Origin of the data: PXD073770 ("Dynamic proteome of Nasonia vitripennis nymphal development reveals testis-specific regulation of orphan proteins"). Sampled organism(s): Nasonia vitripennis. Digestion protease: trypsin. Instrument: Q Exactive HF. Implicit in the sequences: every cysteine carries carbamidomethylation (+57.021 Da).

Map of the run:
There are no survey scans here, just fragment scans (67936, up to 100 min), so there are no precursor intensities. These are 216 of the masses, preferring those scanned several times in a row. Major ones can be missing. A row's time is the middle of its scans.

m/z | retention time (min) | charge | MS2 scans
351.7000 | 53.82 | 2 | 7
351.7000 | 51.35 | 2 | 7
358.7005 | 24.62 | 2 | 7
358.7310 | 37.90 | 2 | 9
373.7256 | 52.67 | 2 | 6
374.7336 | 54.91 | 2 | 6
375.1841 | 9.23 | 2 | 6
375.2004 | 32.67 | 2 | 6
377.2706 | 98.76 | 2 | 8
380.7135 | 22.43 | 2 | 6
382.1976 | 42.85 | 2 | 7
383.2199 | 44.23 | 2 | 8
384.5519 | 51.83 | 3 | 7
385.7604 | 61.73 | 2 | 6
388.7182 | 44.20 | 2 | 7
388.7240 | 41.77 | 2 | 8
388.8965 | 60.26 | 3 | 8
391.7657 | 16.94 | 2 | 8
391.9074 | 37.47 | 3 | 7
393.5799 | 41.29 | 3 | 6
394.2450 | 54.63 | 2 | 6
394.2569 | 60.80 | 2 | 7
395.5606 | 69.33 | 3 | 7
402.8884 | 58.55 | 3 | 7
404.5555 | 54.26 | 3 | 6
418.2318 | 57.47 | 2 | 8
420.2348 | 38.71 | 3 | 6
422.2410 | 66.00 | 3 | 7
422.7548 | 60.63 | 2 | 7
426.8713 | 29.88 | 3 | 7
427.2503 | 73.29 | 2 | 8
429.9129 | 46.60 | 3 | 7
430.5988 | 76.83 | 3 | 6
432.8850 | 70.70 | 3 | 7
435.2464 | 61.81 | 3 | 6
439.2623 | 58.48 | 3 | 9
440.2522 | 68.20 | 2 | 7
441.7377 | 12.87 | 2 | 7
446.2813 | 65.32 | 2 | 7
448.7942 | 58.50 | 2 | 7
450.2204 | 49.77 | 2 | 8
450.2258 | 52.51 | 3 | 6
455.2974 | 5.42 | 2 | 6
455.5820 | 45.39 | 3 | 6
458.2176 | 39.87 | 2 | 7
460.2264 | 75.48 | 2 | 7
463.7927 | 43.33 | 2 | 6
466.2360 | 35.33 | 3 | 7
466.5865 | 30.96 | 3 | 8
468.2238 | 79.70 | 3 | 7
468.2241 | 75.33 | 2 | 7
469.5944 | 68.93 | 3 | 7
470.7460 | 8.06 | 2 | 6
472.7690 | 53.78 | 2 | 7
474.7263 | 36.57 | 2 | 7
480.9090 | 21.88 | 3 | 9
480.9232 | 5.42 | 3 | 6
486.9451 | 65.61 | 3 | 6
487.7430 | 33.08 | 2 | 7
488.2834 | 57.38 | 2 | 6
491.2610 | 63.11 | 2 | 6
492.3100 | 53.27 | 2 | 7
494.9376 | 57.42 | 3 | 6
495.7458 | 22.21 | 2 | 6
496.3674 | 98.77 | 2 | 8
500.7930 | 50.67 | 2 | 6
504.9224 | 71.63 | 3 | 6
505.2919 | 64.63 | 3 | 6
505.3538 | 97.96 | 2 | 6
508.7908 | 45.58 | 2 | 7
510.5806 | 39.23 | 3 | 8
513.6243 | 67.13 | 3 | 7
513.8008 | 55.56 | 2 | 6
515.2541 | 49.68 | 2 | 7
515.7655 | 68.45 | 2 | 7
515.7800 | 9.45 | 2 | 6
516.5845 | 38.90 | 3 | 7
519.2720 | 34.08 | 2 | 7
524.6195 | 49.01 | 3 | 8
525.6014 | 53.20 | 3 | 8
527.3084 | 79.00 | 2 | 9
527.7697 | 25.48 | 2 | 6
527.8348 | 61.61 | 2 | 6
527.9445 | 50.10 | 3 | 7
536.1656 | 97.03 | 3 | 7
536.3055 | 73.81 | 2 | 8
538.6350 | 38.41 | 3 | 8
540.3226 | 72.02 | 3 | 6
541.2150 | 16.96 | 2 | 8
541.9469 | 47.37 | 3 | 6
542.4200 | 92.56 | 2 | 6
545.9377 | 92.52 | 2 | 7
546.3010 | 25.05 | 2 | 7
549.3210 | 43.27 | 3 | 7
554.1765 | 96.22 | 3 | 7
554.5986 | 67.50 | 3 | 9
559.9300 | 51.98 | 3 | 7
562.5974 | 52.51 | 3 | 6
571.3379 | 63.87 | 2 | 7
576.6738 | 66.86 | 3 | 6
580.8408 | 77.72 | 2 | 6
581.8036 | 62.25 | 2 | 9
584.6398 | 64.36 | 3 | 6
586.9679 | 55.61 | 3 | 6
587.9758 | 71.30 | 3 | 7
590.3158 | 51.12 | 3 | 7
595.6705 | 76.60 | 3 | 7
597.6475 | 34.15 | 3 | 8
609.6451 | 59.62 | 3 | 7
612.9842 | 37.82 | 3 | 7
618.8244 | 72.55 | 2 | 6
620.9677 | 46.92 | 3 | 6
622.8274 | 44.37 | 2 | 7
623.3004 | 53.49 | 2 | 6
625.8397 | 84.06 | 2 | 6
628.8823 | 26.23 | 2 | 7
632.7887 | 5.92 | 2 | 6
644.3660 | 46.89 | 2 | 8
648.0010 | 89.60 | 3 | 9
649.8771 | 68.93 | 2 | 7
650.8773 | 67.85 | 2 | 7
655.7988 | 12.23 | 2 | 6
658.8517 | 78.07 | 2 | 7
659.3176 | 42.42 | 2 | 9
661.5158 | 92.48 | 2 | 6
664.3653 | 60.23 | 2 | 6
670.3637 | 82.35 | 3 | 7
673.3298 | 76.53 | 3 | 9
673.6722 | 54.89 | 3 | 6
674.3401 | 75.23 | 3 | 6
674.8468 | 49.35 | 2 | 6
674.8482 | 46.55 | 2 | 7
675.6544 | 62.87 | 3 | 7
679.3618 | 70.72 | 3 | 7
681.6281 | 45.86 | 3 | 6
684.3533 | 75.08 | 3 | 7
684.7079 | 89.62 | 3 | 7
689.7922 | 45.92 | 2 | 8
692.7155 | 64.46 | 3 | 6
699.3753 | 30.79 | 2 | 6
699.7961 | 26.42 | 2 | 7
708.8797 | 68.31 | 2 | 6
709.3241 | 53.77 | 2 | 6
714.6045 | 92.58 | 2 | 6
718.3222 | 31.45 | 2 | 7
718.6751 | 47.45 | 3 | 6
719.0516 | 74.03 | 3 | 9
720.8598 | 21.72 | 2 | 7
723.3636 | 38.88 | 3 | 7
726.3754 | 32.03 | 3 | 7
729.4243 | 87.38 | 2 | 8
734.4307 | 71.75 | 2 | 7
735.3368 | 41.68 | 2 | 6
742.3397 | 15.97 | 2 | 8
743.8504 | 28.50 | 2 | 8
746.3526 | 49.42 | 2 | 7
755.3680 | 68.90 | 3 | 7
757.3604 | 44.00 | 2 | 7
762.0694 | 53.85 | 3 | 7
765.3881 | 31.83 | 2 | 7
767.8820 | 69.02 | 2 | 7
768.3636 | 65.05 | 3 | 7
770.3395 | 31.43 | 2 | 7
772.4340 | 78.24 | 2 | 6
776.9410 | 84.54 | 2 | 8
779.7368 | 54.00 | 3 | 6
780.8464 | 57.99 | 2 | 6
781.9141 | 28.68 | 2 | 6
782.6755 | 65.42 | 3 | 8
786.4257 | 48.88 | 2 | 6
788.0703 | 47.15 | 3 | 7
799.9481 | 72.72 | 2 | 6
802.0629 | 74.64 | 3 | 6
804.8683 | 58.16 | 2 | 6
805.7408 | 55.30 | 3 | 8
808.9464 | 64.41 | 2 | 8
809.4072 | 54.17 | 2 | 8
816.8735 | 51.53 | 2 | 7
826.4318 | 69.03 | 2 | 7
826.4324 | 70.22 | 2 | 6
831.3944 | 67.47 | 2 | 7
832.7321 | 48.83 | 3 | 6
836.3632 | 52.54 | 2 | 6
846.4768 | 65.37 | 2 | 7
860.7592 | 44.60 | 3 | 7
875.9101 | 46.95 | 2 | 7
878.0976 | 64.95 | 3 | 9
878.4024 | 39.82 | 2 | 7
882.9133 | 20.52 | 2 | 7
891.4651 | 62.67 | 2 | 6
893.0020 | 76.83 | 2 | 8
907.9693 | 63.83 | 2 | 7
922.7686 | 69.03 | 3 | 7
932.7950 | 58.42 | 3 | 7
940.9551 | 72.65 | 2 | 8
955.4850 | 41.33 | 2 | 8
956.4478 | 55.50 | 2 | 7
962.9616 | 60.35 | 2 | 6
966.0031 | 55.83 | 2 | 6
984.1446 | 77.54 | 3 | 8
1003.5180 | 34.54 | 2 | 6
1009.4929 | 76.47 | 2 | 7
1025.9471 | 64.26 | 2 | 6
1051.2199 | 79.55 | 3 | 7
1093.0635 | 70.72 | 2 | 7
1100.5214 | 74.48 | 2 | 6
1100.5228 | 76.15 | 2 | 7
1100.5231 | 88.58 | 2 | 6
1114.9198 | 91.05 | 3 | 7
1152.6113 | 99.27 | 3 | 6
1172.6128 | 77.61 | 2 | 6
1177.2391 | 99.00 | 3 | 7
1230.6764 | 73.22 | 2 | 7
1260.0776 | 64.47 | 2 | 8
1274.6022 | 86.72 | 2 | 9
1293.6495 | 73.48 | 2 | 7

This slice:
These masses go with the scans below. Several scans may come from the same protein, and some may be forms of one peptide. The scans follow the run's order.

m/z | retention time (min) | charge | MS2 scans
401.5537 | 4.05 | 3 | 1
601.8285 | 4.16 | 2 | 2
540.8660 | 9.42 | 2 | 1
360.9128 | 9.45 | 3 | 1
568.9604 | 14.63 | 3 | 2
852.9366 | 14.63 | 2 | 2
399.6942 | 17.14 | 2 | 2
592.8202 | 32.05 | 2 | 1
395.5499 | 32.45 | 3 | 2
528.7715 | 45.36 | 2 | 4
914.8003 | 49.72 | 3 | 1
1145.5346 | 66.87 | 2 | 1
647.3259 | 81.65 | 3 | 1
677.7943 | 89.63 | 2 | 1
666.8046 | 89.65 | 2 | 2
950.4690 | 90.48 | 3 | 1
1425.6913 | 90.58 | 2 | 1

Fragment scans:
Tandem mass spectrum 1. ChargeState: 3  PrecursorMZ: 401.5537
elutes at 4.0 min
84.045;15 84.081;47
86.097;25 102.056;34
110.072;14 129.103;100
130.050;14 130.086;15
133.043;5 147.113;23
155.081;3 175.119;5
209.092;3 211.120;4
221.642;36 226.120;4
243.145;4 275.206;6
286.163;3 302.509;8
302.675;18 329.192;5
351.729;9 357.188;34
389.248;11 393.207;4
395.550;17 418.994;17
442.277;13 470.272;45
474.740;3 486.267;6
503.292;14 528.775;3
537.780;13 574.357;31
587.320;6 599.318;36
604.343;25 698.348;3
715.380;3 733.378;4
Matches:
#1 AREIETNNKK (99%)
Fragment ions: imm. E-H2O at 84.045; imm. K-NH3 at 84.081; imm. L/I at 86.097; imm. E at 102.056; y1-H2O at 129.103; y1-NH3 at 130.086; y1 at 147.113; b2-NH3 at 211.120; NK internal at 243.145; y2 at 275.206; y5^2 at 302.675; a3 at 329.192; b3 at 357.188; y3 at 389.248; p-H2O^3 at 395.550; a4 at 442.277; b4 at 470.272; y4-NH3 at 486.267; y4 at 503.292; b9^2 at 528.775; y5-NH3 at 587.320; b5 at 599.318; y5 at 604.343; y6-H2O at 715.380; y6 at 733.378

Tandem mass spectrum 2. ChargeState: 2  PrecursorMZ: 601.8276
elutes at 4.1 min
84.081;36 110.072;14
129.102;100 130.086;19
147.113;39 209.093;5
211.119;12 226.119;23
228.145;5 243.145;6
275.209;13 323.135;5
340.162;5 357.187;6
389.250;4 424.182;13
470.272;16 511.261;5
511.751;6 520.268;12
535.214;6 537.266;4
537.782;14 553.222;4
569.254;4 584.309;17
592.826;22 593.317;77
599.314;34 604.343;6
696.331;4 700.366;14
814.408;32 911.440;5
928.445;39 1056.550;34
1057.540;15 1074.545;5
The same neutral mass as scan 1, in a different charge state and at about the same time. Recurring here: scan 1's b3, b4, b5, y1, y2, y3 and y5.
Matches:
#1 AREIETNNKK (99%)
Fragment ions: imm. K-NH3 at 84.081; y1-H2O at 129.102; y1-NH3 at 130.086; y1 at 147.113; b2-NH3 at 211.119; b2 at 228.145; NK internal at 243.145; y2 at 275.209; b3-NH3 at 340.162; b3 at 357.187; y3 at 389.250; b4 at 470.272; b9-NH3^2 at 520.268; p-H2O^2 at 592.826; p-NH3^2 at 593.317; b5 at 599.314; y5 at 604.343; b6 at 700.366; b7 at 814.408; b8 at 928.445; b9 at 1056.550

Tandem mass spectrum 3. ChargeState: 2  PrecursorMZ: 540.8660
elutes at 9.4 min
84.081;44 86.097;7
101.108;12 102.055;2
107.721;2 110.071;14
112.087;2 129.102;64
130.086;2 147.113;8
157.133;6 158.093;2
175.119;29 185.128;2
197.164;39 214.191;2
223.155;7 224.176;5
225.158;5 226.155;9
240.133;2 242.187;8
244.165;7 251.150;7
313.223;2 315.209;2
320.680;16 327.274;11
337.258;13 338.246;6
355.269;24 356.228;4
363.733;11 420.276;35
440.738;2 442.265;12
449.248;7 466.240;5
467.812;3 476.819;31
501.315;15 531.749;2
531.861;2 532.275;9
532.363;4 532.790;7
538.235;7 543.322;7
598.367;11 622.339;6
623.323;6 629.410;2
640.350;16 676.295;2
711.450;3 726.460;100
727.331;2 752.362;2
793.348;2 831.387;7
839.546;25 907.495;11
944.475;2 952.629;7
Matches:
#1 KILPKPTRK (99%)
Fragment ions: imm. K-NH3 at 84.081; imm. L/I at 86.097; a1 at 101.108; imm. R-NH3 at 112.087; y1-H2O at 129.102; y1-NH3 at 130.086; y1 at 147.113; a2 at 214.191; b2-H2O at 224.176; b2-NH3 at 225.158; PK internal at 226.155; b2 at 242.187; y5^2 at 315.209; a3 at 327.274; b3-H2O at 337.258; b3-NH3 at 338.246; b3 at 355.269; y6^2 at 363.733; y7^2 at 420.276; b8^2 at 467.812; y8^2 at 476.819; y4 at 501.315; p-H2O^2 at 531.861; y5 at 629.410; y6 at 726.460; y7 at 839.546; y8 at 952.629

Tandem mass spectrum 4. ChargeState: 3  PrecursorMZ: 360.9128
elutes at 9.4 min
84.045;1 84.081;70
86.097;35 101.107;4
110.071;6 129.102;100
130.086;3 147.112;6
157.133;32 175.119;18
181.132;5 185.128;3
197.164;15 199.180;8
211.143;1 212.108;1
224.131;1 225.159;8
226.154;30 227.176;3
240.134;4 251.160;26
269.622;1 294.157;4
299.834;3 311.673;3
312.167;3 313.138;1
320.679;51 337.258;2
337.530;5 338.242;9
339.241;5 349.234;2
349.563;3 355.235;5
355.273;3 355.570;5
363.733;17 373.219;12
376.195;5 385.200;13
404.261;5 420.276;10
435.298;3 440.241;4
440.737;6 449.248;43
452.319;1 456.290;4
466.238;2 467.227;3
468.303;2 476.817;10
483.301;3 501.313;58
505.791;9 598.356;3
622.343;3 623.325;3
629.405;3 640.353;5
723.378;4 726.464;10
The same neutral mass as scan 3, at another charge and at about the same time. Recurring here: that scan's b3, y1, y4, y5, y6, y6^2, y7^2 and y8^2.
Matches:
#1 KILPKPTRK (99%)
Fragment ions: imm. K-NH3 at 84.081; imm. L/I at 86.097; a1 at 101.107; y1-H2O at 129.102; y1-NH3 at 130.086; y1 at 147.112; b2-NH3 at 225.159; y4^2 at 251.160; b3-H2O at 337.258; b3-NH3 at 338.242; b6^2 at 339.241; p-NH3^3 at 355.235; b3 at 355.273; p-NH3^3 13C at 355.570; y6^2 at 363.733; y3 at 404.261; y7^2 at 420.276; b4-NH3 at 435.298; b4 at 452.319; y8-NH3^2 at 468.303; y8^2 at 476.817; y4-H2O at 483.301; y4 at 501.313; y5 at 629.405; y6 at 726.464

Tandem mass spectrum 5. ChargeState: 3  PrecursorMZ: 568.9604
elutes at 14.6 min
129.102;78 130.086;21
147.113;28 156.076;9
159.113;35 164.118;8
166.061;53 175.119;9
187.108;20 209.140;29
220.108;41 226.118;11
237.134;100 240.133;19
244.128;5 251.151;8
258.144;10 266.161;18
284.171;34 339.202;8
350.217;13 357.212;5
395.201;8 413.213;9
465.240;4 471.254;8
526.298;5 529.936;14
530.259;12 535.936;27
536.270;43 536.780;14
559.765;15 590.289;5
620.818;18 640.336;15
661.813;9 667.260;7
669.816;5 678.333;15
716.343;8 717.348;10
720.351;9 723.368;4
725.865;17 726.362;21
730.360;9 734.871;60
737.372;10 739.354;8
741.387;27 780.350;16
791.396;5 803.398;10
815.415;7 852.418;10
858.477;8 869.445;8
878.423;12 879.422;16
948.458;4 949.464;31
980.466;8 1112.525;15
Matches:
#1 VHLDKNEQTNIEHK (99%)
Fragment ions: y1-H2O at 129.102; y1-NH3 at 130.086; y1 at 147.113; a2 at 209.140; b2 at 237.134; DK internal at 244.128; HL internal at 251.151; y2-H2O at 266.161; y2 at 284.171; b3 at 350.217; LDK internal at 357.212; y3-H2O at 395.201; y3 at 413.213; b4 at 465.240; LDKN internal at 471.254; y4 at 526.298; y13^3 at 535.936; y13^3 13C at 536.270; b10^2 at 590.289; y10^2 at 620.818; y5 at 640.336; y11-NH3^2 at 669.816; y11^2 at 678.333; y6-H2O at 723.368; y12-H2O^2 at 725.865; y12-NH3^2 at 726.362; y12^2 at 734.871; y6 at 741.387; y13^2 at 803.398; y7-NH3 at 852.418; y7 at 869.445; y8-H2O at 980.466; y9 at 1112.525

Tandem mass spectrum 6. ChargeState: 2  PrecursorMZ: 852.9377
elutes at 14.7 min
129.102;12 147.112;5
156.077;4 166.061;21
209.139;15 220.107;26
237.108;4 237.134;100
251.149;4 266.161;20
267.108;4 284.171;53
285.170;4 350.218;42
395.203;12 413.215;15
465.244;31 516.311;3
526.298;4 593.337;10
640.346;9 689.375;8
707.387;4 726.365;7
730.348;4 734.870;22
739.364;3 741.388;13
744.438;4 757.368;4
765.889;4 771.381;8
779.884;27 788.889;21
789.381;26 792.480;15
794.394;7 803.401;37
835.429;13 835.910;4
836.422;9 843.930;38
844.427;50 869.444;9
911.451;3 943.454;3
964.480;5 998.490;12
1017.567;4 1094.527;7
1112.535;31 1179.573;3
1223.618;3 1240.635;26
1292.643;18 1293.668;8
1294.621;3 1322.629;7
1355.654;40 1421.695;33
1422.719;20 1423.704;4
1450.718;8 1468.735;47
Same neutral mass as scan 5, at another charge and at about the same time. Recurring here: that scan's y3, y4, y5, y6, y7, y9, y12^2 and y13^2.
Matches:
#1 VHLDKNEQTNIEHK (99%)
Fragment ions: y1-H2O at 129.102; y1 at 147.112; a2 at 209.139; b2 at 237.134; HL internal at 251.149; y2-H2O at 266.161; EH internal at 267.108; y2 at 284.171; b3 at 350.218; y3-H2O at 395.203; y3 at 413.215; b4 at 465.244; y4 at 526.298; b5 at 593.337; y5 at 640.346; b6-H2O at 689.375; b6 at 707.387; y12-NH3^2 at 726.365; y12^2 at 734.870; y6 at 741.388; b13^2 at 779.884; y13-H2O^2 at 794.394; y13^2 at 803.401; b7 at 836.422; p-H2O^2 at 843.930; p-NH3^2 at 844.427; y7 at 869.444; b8 at 964.480; y8 at 998.490; y9-H2O at 1094.527; y9 at 1112.535; b10 at 1179.573; y10 at 1240.635; b11 at 1292.643; y11 at 1355.654; b12 at 1421.695; y12-H2O at 1450.718; y12 at 1468.735

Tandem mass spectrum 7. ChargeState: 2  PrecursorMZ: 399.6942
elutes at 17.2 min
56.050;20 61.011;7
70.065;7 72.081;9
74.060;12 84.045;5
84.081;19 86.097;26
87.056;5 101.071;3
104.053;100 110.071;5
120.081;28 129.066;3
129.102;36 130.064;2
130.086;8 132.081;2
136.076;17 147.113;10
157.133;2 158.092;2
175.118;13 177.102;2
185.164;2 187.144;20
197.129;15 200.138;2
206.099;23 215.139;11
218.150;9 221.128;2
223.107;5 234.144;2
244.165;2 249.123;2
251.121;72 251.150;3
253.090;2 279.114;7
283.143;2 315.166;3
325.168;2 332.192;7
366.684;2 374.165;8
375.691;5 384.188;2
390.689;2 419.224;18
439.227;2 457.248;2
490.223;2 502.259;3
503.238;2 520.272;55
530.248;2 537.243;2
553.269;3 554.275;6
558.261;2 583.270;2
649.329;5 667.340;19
Matches:
#1 MFTSNAK (99%)
Fragment ions: imm. T at 74.060; imm. K-NH3 at 84.081; imm. N at 87.056; imm. M at 104.053; imm. F at 120.081; y1-H2O at 129.102; y1-NH3 at 130.086; y1 at 147.113; y2-H2O at 200.138; y2 at 218.150; FT-CO internal at 221.128; FT internal at 249.123; a2 at 251.121; b2 at 279.114; y3-NH3 at 315.166; y6-H2O^2 at 325.168; y3 at 332.192; TSNA internal at 374.165; p-H2O^2 at 390.689; y4 at 419.224; y5-H2O at 502.259; y5 at 520.272; y6-H2O at 649.329; y6 at 667.340

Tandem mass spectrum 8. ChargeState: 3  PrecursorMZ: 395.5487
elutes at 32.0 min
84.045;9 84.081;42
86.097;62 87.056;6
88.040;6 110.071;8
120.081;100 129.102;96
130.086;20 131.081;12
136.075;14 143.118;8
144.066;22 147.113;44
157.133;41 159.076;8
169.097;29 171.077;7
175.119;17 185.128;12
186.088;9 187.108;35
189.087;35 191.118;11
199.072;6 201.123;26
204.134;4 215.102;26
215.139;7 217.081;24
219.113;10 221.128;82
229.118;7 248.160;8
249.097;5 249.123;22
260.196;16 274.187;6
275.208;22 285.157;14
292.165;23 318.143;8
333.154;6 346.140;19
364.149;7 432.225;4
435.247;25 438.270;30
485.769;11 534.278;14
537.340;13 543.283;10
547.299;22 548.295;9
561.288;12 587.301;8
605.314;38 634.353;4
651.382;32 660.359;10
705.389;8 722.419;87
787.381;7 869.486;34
Matches:
#1 VDTFANVYKK (99%)
Fragment ions: imm. K-NH3 at 84.081; imm. N at 87.056; imm. D at 88.040; imm. F at 120.081; y1-H2O at 129.102; y1-NH3 at 130.086; imm. Y at 136.075; y1 at 147.113; a2 at 187.108; b2 at 215.102; y2 at 275.208; ANV internal at 285.157; FAN internal at 333.154; DTF-H2O internal at 346.140; DTF internal at 364.149; FANV internal at 432.225; y7^2 at 435.247; y3 at 438.270; y8^2 at 485.769; y9-H2O^2 at 534.278; y4 at 537.340; y9^2 at 543.283; y5-NH3 at 634.353; y5 at 651.382; y6-NH3 at 705.389; y6 at 722.419; y7 at 869.486

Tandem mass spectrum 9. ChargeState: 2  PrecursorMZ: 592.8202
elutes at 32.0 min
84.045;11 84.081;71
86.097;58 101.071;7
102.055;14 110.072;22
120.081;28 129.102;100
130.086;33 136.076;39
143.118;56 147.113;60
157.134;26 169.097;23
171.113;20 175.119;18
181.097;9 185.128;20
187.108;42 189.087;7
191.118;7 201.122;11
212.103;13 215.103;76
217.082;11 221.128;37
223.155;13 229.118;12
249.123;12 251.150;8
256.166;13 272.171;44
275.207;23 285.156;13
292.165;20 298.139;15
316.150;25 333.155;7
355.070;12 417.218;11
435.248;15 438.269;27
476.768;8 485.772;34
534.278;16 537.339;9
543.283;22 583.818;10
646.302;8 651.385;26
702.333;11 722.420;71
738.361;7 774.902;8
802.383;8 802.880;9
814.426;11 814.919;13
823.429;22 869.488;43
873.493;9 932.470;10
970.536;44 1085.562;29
Same neutral mass as scan 8, in a different charge state and at about the same time. The peaks in common include scan 8's y3, y4, y5, y6, y7, y7^2, y8^2 and y9^2.
Matches:
#1 VDTFANVYKK (99%)
Fragment ions: imm. K-NH3 at 84.081; imm. F at 120.081; y1-H2O at 129.102; y1-NH3 at 130.086; imm. Y at 136.076; y1 at 147.113; a2 at 187.108; DT-CO internal at 189.087; b2 at 215.103; DT internal at 217.082; TF-CO internal at 221.128; TF internal at 249.123; y2 at 275.207; ANV internal at 285.156; YK internal at 292.165; b3-H2O at 298.139; b3 at 316.150; FAN internal at 333.155; y7^2 at 435.248; y3 at 438.269; y8-H2O^2 at 476.768; y8^2 at 485.772; y9-H2O^2 at 534.278; y4 at 537.339; y9^2 at 543.283; p-H2O^2 at 583.818; y5 at 651.385; y6 at 722.420; y7 at 869.488; y8 at 970.536; y9 at 1085.562

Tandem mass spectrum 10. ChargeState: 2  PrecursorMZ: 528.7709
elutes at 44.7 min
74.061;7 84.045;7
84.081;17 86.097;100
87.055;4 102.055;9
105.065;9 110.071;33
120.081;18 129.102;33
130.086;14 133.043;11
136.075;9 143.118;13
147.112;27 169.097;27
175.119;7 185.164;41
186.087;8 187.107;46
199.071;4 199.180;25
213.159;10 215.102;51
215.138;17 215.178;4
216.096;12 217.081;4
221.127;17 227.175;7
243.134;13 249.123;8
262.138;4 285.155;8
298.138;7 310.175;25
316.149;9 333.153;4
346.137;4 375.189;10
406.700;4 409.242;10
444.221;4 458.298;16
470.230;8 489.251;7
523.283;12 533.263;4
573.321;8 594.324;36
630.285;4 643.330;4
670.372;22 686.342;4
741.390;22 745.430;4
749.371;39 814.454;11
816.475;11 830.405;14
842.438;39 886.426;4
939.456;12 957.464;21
Relative to scan 8, the neutral mass is about 128.10 Da lighter. Shared peaks include that scan's b2 and y1. Shifted by that mass: scan 8's y3 to 310.175 (y2 here), y4 to 409.242 (y3 here), y5 to 523.283 (y4 here), y6 to 594.324 (y5 here), y7 to 741.390 (y6 here).
Matches:
#1 VDTFANVYK (99%)
Fragment ions: imm. T at 74.061; imm. K-NH3 at 84.081; imm. N at 87.055; imm. F at 120.081; y1-H2O at 129.102; y1-NH3 at 130.086; imm. Y at 136.075; y1 at 147.112; a2 at 187.107; b2 at 215.102; ANV internal at 285.155; b3-H2O at 298.138; y2 at 310.175; b3 at 316.149; FAN internal at 333.153; y3 at 409.242; y8-H2O^2 at 470.230; y4 at 523.283; y5 at 594.324; b6-H2O at 630.285; y6 at 741.390; y7 at 842.438; y8-H2O at 939.456; y8 at 957.464

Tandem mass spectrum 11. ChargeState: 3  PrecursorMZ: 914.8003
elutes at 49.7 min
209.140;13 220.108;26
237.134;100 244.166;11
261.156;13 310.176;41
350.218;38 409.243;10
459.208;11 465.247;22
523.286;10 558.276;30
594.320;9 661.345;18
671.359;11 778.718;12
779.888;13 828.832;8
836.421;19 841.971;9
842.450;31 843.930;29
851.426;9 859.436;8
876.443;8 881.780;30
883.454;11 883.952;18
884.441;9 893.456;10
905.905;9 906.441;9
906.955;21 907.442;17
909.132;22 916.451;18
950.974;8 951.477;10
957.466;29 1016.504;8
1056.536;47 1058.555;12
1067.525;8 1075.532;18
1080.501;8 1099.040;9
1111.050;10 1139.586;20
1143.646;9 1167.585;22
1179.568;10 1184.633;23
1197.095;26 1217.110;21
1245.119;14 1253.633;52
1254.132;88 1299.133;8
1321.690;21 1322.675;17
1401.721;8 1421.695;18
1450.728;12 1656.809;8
Compared with scan 6, this peptide measures about 1037.52 Da heavier. The peaks in common include that scan's b2, b3, b4, b7, b10, b12 and b13^2. Moved by the same mass, divided by the ion's charge: that scan's y1 to 1184.633 (y10 here), y2 to 1321.690 (y11 here), y3 to 1450.728 (y12 here), y12^2 to 1253.633 (y21^2 here).
Matches:
#1 VHLDKNEQTNIEHKVDTFANVYK (99%)
Fragment ions: a2 at 209.140; b2 at 237.134; y2 at 310.176; b3 at 350.218; y3 at 409.243; b4 at 465.247; y4 at 523.286; y5 at 594.320; y11^2 at 661.345; b13^2 at 779.888; b7 at 836.421; y7 at 842.450; b14^2 at 843.930; y22^3 at 881.780; b15^2 at 893.456; p-NH3^3 at 909.132; b16^2 at 950.974; b16^2 13C at 951.477; y8 at 957.466; y9 at 1056.536; y18^2 at 1075.532; y19^2 at 1139.586; b20^2 at 1167.585; b10 at 1179.568; y10 at 1184.633; y20^2 at 1197.095; b21^2 at 1217.110; y21-NH3^2 at 1245.119; y21^2 at 1253.633; y21^2 13C at 1254.132; y11 at 1321.690; b12 at 1421.695; y12 at 1450.728

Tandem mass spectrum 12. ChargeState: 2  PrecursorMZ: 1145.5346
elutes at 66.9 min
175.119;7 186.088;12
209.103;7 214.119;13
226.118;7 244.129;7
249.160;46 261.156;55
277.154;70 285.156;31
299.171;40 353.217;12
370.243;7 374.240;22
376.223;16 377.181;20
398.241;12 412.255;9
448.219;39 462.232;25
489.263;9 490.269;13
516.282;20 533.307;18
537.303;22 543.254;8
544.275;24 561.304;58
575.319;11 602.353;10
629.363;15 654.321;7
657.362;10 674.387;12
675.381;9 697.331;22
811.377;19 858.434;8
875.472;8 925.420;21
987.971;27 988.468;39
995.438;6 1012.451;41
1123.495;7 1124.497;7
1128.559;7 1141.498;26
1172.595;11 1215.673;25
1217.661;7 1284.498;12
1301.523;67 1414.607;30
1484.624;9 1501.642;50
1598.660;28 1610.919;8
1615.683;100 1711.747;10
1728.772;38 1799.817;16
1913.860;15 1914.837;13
Matches: unassigned

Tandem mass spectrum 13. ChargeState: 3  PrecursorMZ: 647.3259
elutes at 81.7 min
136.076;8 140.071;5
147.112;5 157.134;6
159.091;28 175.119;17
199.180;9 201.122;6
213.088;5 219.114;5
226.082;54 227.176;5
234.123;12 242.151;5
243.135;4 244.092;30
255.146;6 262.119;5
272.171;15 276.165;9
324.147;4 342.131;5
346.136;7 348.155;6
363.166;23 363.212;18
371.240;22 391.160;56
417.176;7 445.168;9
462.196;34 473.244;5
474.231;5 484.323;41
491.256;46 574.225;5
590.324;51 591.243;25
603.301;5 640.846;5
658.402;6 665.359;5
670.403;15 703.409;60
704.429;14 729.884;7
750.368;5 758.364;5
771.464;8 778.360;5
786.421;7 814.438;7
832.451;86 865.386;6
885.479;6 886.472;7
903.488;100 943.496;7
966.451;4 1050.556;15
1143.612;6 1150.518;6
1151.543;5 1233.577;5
Matches: no reliable match

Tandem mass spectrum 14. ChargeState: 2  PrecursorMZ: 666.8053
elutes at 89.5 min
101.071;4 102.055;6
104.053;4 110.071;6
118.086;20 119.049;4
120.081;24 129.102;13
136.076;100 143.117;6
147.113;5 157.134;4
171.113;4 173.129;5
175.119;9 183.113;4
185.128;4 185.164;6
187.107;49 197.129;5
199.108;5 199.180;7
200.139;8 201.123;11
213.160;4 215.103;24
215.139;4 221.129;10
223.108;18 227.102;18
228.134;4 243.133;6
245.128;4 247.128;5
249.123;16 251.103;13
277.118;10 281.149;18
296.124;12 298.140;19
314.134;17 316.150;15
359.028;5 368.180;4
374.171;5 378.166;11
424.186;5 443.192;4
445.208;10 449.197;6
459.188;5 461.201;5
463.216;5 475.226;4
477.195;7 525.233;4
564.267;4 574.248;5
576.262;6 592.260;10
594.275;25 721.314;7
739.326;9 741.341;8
Matches:
#1 DVTFEFPESYV (99%)
Fragment ions: imm. E at 102.055; y1 at 118.086; imm. F at 120.081; imm. Y at 136.076; VT-CO internal at 173.129; VT-H2O internal at 183.113; a2 at 187.107; PE-CO internal at 199.108; VT internal at 201.123; b2 at 215.103; TF-CO internal at 221.129; SY-CO internal at 223.108; PE internal at 227.102; FP internal at 245.128; TF internal at 249.123; SY internal at 251.103; FE internal at 277.118; y2 at 281.149; PES-H2O internal at 296.124; b3-H2O at 298.140; PES internal at 314.134; b3 at 316.150; y3 at 368.180; EFP internal at 374.171; TFE internal at 378.166; FEF internal at 424.186; b4-H2O at 445.208; FPES internal at 461.201; b4 at 463.216; PESY internal at 477.195; TFEF internal at 525.233; a5 at 564.267; b5-H2O at 574.248; y5-H2O at 576.262; b5 at 592.260; y5 at 594.275; b6-H2O at 721.314; b6 at 739.326; y6 at 741.341

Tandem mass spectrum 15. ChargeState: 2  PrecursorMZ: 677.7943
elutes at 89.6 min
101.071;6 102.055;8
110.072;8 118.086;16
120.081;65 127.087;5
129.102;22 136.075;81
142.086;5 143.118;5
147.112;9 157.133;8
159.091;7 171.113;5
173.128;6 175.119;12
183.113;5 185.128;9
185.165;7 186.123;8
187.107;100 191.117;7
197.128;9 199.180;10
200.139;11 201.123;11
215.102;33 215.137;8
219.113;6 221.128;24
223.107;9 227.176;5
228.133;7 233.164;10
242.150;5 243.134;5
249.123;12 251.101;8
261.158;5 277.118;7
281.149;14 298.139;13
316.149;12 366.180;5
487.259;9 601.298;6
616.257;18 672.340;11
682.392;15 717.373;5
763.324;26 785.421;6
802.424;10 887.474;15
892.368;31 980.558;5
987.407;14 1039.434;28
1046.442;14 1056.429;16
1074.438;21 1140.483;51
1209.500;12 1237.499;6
Relative to scan 14, the neutral mass is about 21.98 Da heavier. Shared peaks include scan 14's b2, b3, y1 and y2. Moved by the same mass: scan 14's y5 to 616.257, y6 to 763.324.
Matches:
#1 DVTFEFPESYV with a sodium ion in place of a proton (+21.982 Da) (unlocalised) (90%)
Fragment ions: imm. E at 102.055; y1 at 118.086; imm. F at 120.081; imm. Y at 136.075; VT-CO internal at 173.128; VT-H2O internal at 183.113; a2 at 187.107; VT internal at 201.123; b2 at 215.102; TF-CO internal at 221.128; SY-CO internal at 223.107; TF internal at 249.123; SY internal at 251.101; FE internal at 277.118; y2 at 281.149; b3-H2O at 298.139; b3 at 316.149; y5 at 616.257; y6 at 763.324; y7 at 892.368; b8 at 987.407; y8 at 1039.434; a9 at 1046.442; b9-H2O at 1056.429; b9 at 1074.438; y9 at 1140.483; a10 at 1209.500; b10 at 1237.499

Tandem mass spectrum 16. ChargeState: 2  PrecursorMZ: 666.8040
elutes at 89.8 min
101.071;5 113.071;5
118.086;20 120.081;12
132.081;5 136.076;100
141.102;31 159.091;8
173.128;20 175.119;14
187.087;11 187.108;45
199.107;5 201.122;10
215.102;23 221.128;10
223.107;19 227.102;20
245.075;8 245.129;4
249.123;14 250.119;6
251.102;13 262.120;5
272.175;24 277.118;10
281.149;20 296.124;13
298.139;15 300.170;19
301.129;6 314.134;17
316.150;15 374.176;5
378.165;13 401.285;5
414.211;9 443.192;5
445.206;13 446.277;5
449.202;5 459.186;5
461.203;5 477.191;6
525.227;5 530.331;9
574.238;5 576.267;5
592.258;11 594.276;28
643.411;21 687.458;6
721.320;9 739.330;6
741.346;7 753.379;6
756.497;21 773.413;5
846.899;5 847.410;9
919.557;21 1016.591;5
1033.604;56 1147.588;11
The same precursor as scan 14 and at about the same time. Recurring here: that scan's b2, b3, b5, b6, y1, y2, y5 and y6.
Matches:
#1 DVTFEFPESYV (99%)
Fragment ions: y1 at 118.086; imm. F at 120.081; imm. Y at 136.076; a2 at 187.108; b2 at 215.102; y2 at 281.149; PES-H2O internal at 296.124; b3-H2O at 298.139; PES internal at 314.134; b3 at 316.150; TFE internal at 378.165; b4-H2O at 445.206; FPES internal at 461.203; y5-H2O at 576.267; b5 at 592.258; y5 at 594.276; b6-H2O at 721.320; b6 at 739.330; y6 at 741.346

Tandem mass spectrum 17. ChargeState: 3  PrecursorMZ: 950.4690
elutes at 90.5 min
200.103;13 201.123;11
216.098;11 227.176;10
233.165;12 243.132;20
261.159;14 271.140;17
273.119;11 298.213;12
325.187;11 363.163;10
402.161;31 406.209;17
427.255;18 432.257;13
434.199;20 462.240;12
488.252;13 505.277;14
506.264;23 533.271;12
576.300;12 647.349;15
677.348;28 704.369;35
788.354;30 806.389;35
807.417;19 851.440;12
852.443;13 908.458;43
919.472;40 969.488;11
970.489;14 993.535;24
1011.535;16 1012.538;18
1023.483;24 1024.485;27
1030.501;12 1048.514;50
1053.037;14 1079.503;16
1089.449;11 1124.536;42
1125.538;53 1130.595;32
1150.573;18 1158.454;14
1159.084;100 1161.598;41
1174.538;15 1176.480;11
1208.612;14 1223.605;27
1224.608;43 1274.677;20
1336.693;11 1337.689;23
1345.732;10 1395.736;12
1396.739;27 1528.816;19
Matches:
#1 SGGAEPDQFEASISQALLELETNSDLK (90%)
Fragment ions: b4 at 273.119; ALL internal at 298.213; b5 at 402.161; ALLE internal at 427.255; y5 at 576.300; y6 at 677.348; y7 at 806.389; y8 at 919.472; y9-H2O at 1030.501; y9 at 1048.514; b11 at 1089.449; y10 at 1161.598; b12 at 1176.480; y22^2 at 1224.608; y11 at 1274.677; y12 at 1345.732

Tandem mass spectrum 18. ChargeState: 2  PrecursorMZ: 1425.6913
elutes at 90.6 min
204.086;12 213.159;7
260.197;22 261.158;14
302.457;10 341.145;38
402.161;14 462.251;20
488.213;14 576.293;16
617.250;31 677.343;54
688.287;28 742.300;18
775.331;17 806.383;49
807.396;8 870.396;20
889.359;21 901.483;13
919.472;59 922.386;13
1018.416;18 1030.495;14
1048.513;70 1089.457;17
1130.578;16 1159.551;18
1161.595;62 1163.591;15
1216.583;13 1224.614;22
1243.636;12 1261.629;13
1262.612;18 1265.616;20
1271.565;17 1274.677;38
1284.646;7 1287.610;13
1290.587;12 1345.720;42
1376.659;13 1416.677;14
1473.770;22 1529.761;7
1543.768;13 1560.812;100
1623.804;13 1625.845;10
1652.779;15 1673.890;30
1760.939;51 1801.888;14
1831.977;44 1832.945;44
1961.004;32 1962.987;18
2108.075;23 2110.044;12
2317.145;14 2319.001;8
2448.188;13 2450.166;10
Matches:
#1 SGGAEPDQFEASISQALLELETNSDLK selected as M+1 (99%)
Fragment ions: y2 at 260.197; PDQ internal at 341.145; b5 at 402.161; y4 at 462.251; PDQF internal at 488.213; y5 at 576.293; y6 at 677.343; b8 at 742.300; y7 at 806.383; b9 at 889.359; y8 at 919.472; b10 at 1018.416; y9-H2O at 1030.495; y9 at 1048.513; b11 at 1089.457; y10 at 1161.595; y22^2 at 1224.614; b13-H2O at 1271.565; y11 at 1274.677; y12 at 1345.720; p-NH3^2 at 1416.677; y13 at 1473.770; y14-NH3 at 1543.768; y14 at 1560.812; y15 at 1673.890; y16 at 1760.939; b18 at 1801.888; y17 at 1831.977; y18 at 1961.004; y19 at 2108.075; y22 at 2448.188

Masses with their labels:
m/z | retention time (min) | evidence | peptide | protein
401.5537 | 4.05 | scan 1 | AREIETNNKK | 40S ribosomal protein S7 (A0A7M7QMA7)
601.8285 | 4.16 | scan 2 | AREIETNNKK | 40S ribosomal protein S7 (A0A7M7QMA7)
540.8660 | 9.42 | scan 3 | KILPKPTRK | 40S ribosomal protein S7 (A0A7M7QMA7)
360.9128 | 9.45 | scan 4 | KILPKPTRK | 40S ribosomal protein S7 (A0A7M7QMA7)
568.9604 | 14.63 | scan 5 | VHLDKNEQTNIEHK | 40S ribosomal protein S7 (A0A7M7QMA7)
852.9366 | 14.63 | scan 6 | VHLDKNEQTNIEHK | 40S ribosomal protein S7 (A0A7M7QMA7)
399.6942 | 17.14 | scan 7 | MFTSNAK | 40S ribosomal protein S7 (A0A7M7QMA7)
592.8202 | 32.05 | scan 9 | VDTFANVYKK | 40S ribosomal protein S7 (A0A7M7QMA7)
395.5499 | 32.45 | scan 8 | VDTFANVYKK | 40S ribosomal protein S7 (A0A7M7QMA7)
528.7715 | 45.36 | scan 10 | VDTFANVYK | 40S ribosomal protein S7 (A0A7M7QMA7)
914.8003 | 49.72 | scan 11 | VHLDKNEQTNIEHKVDTFANVYK | 40S ribosomal protein S7 (A0A7M7QMA7)
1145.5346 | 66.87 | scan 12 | unknown | -
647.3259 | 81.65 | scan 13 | unknown | -
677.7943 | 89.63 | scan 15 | DVTFEFPESYV with a sodium ion in place of a proton (+21.982 Da); the site is not settled | 40S ribosomal protein S7 (A0A7M7QMA7)
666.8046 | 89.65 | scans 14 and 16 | DVTFEFPESYV | 40S ribosomal protein S7 (A0A7M7QMA7)
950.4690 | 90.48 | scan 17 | SGGAEPDQFEASISQALLELETNSDLK | 40S ribosomal protein S7 (A0A7M7QMA7)
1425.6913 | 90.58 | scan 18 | SGGAEPDQFEASISQALLELETNSDLK selected as M+1 | 40S ribosomal protein S7 (A0A7M7QMA7)

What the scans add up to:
- Scans 1, 2, 3, 4, 5, 6, 7, 8, 9, 10, 11, 14, 15, 16, 17 and 18: 9 peptides of 40S ribosomal protein S7 (100114772, A0A7M7QMA7). These scans cover residues 2-8, 12-38, 49-58, 99-107, 156-179 and 184-194 of its 194 residues.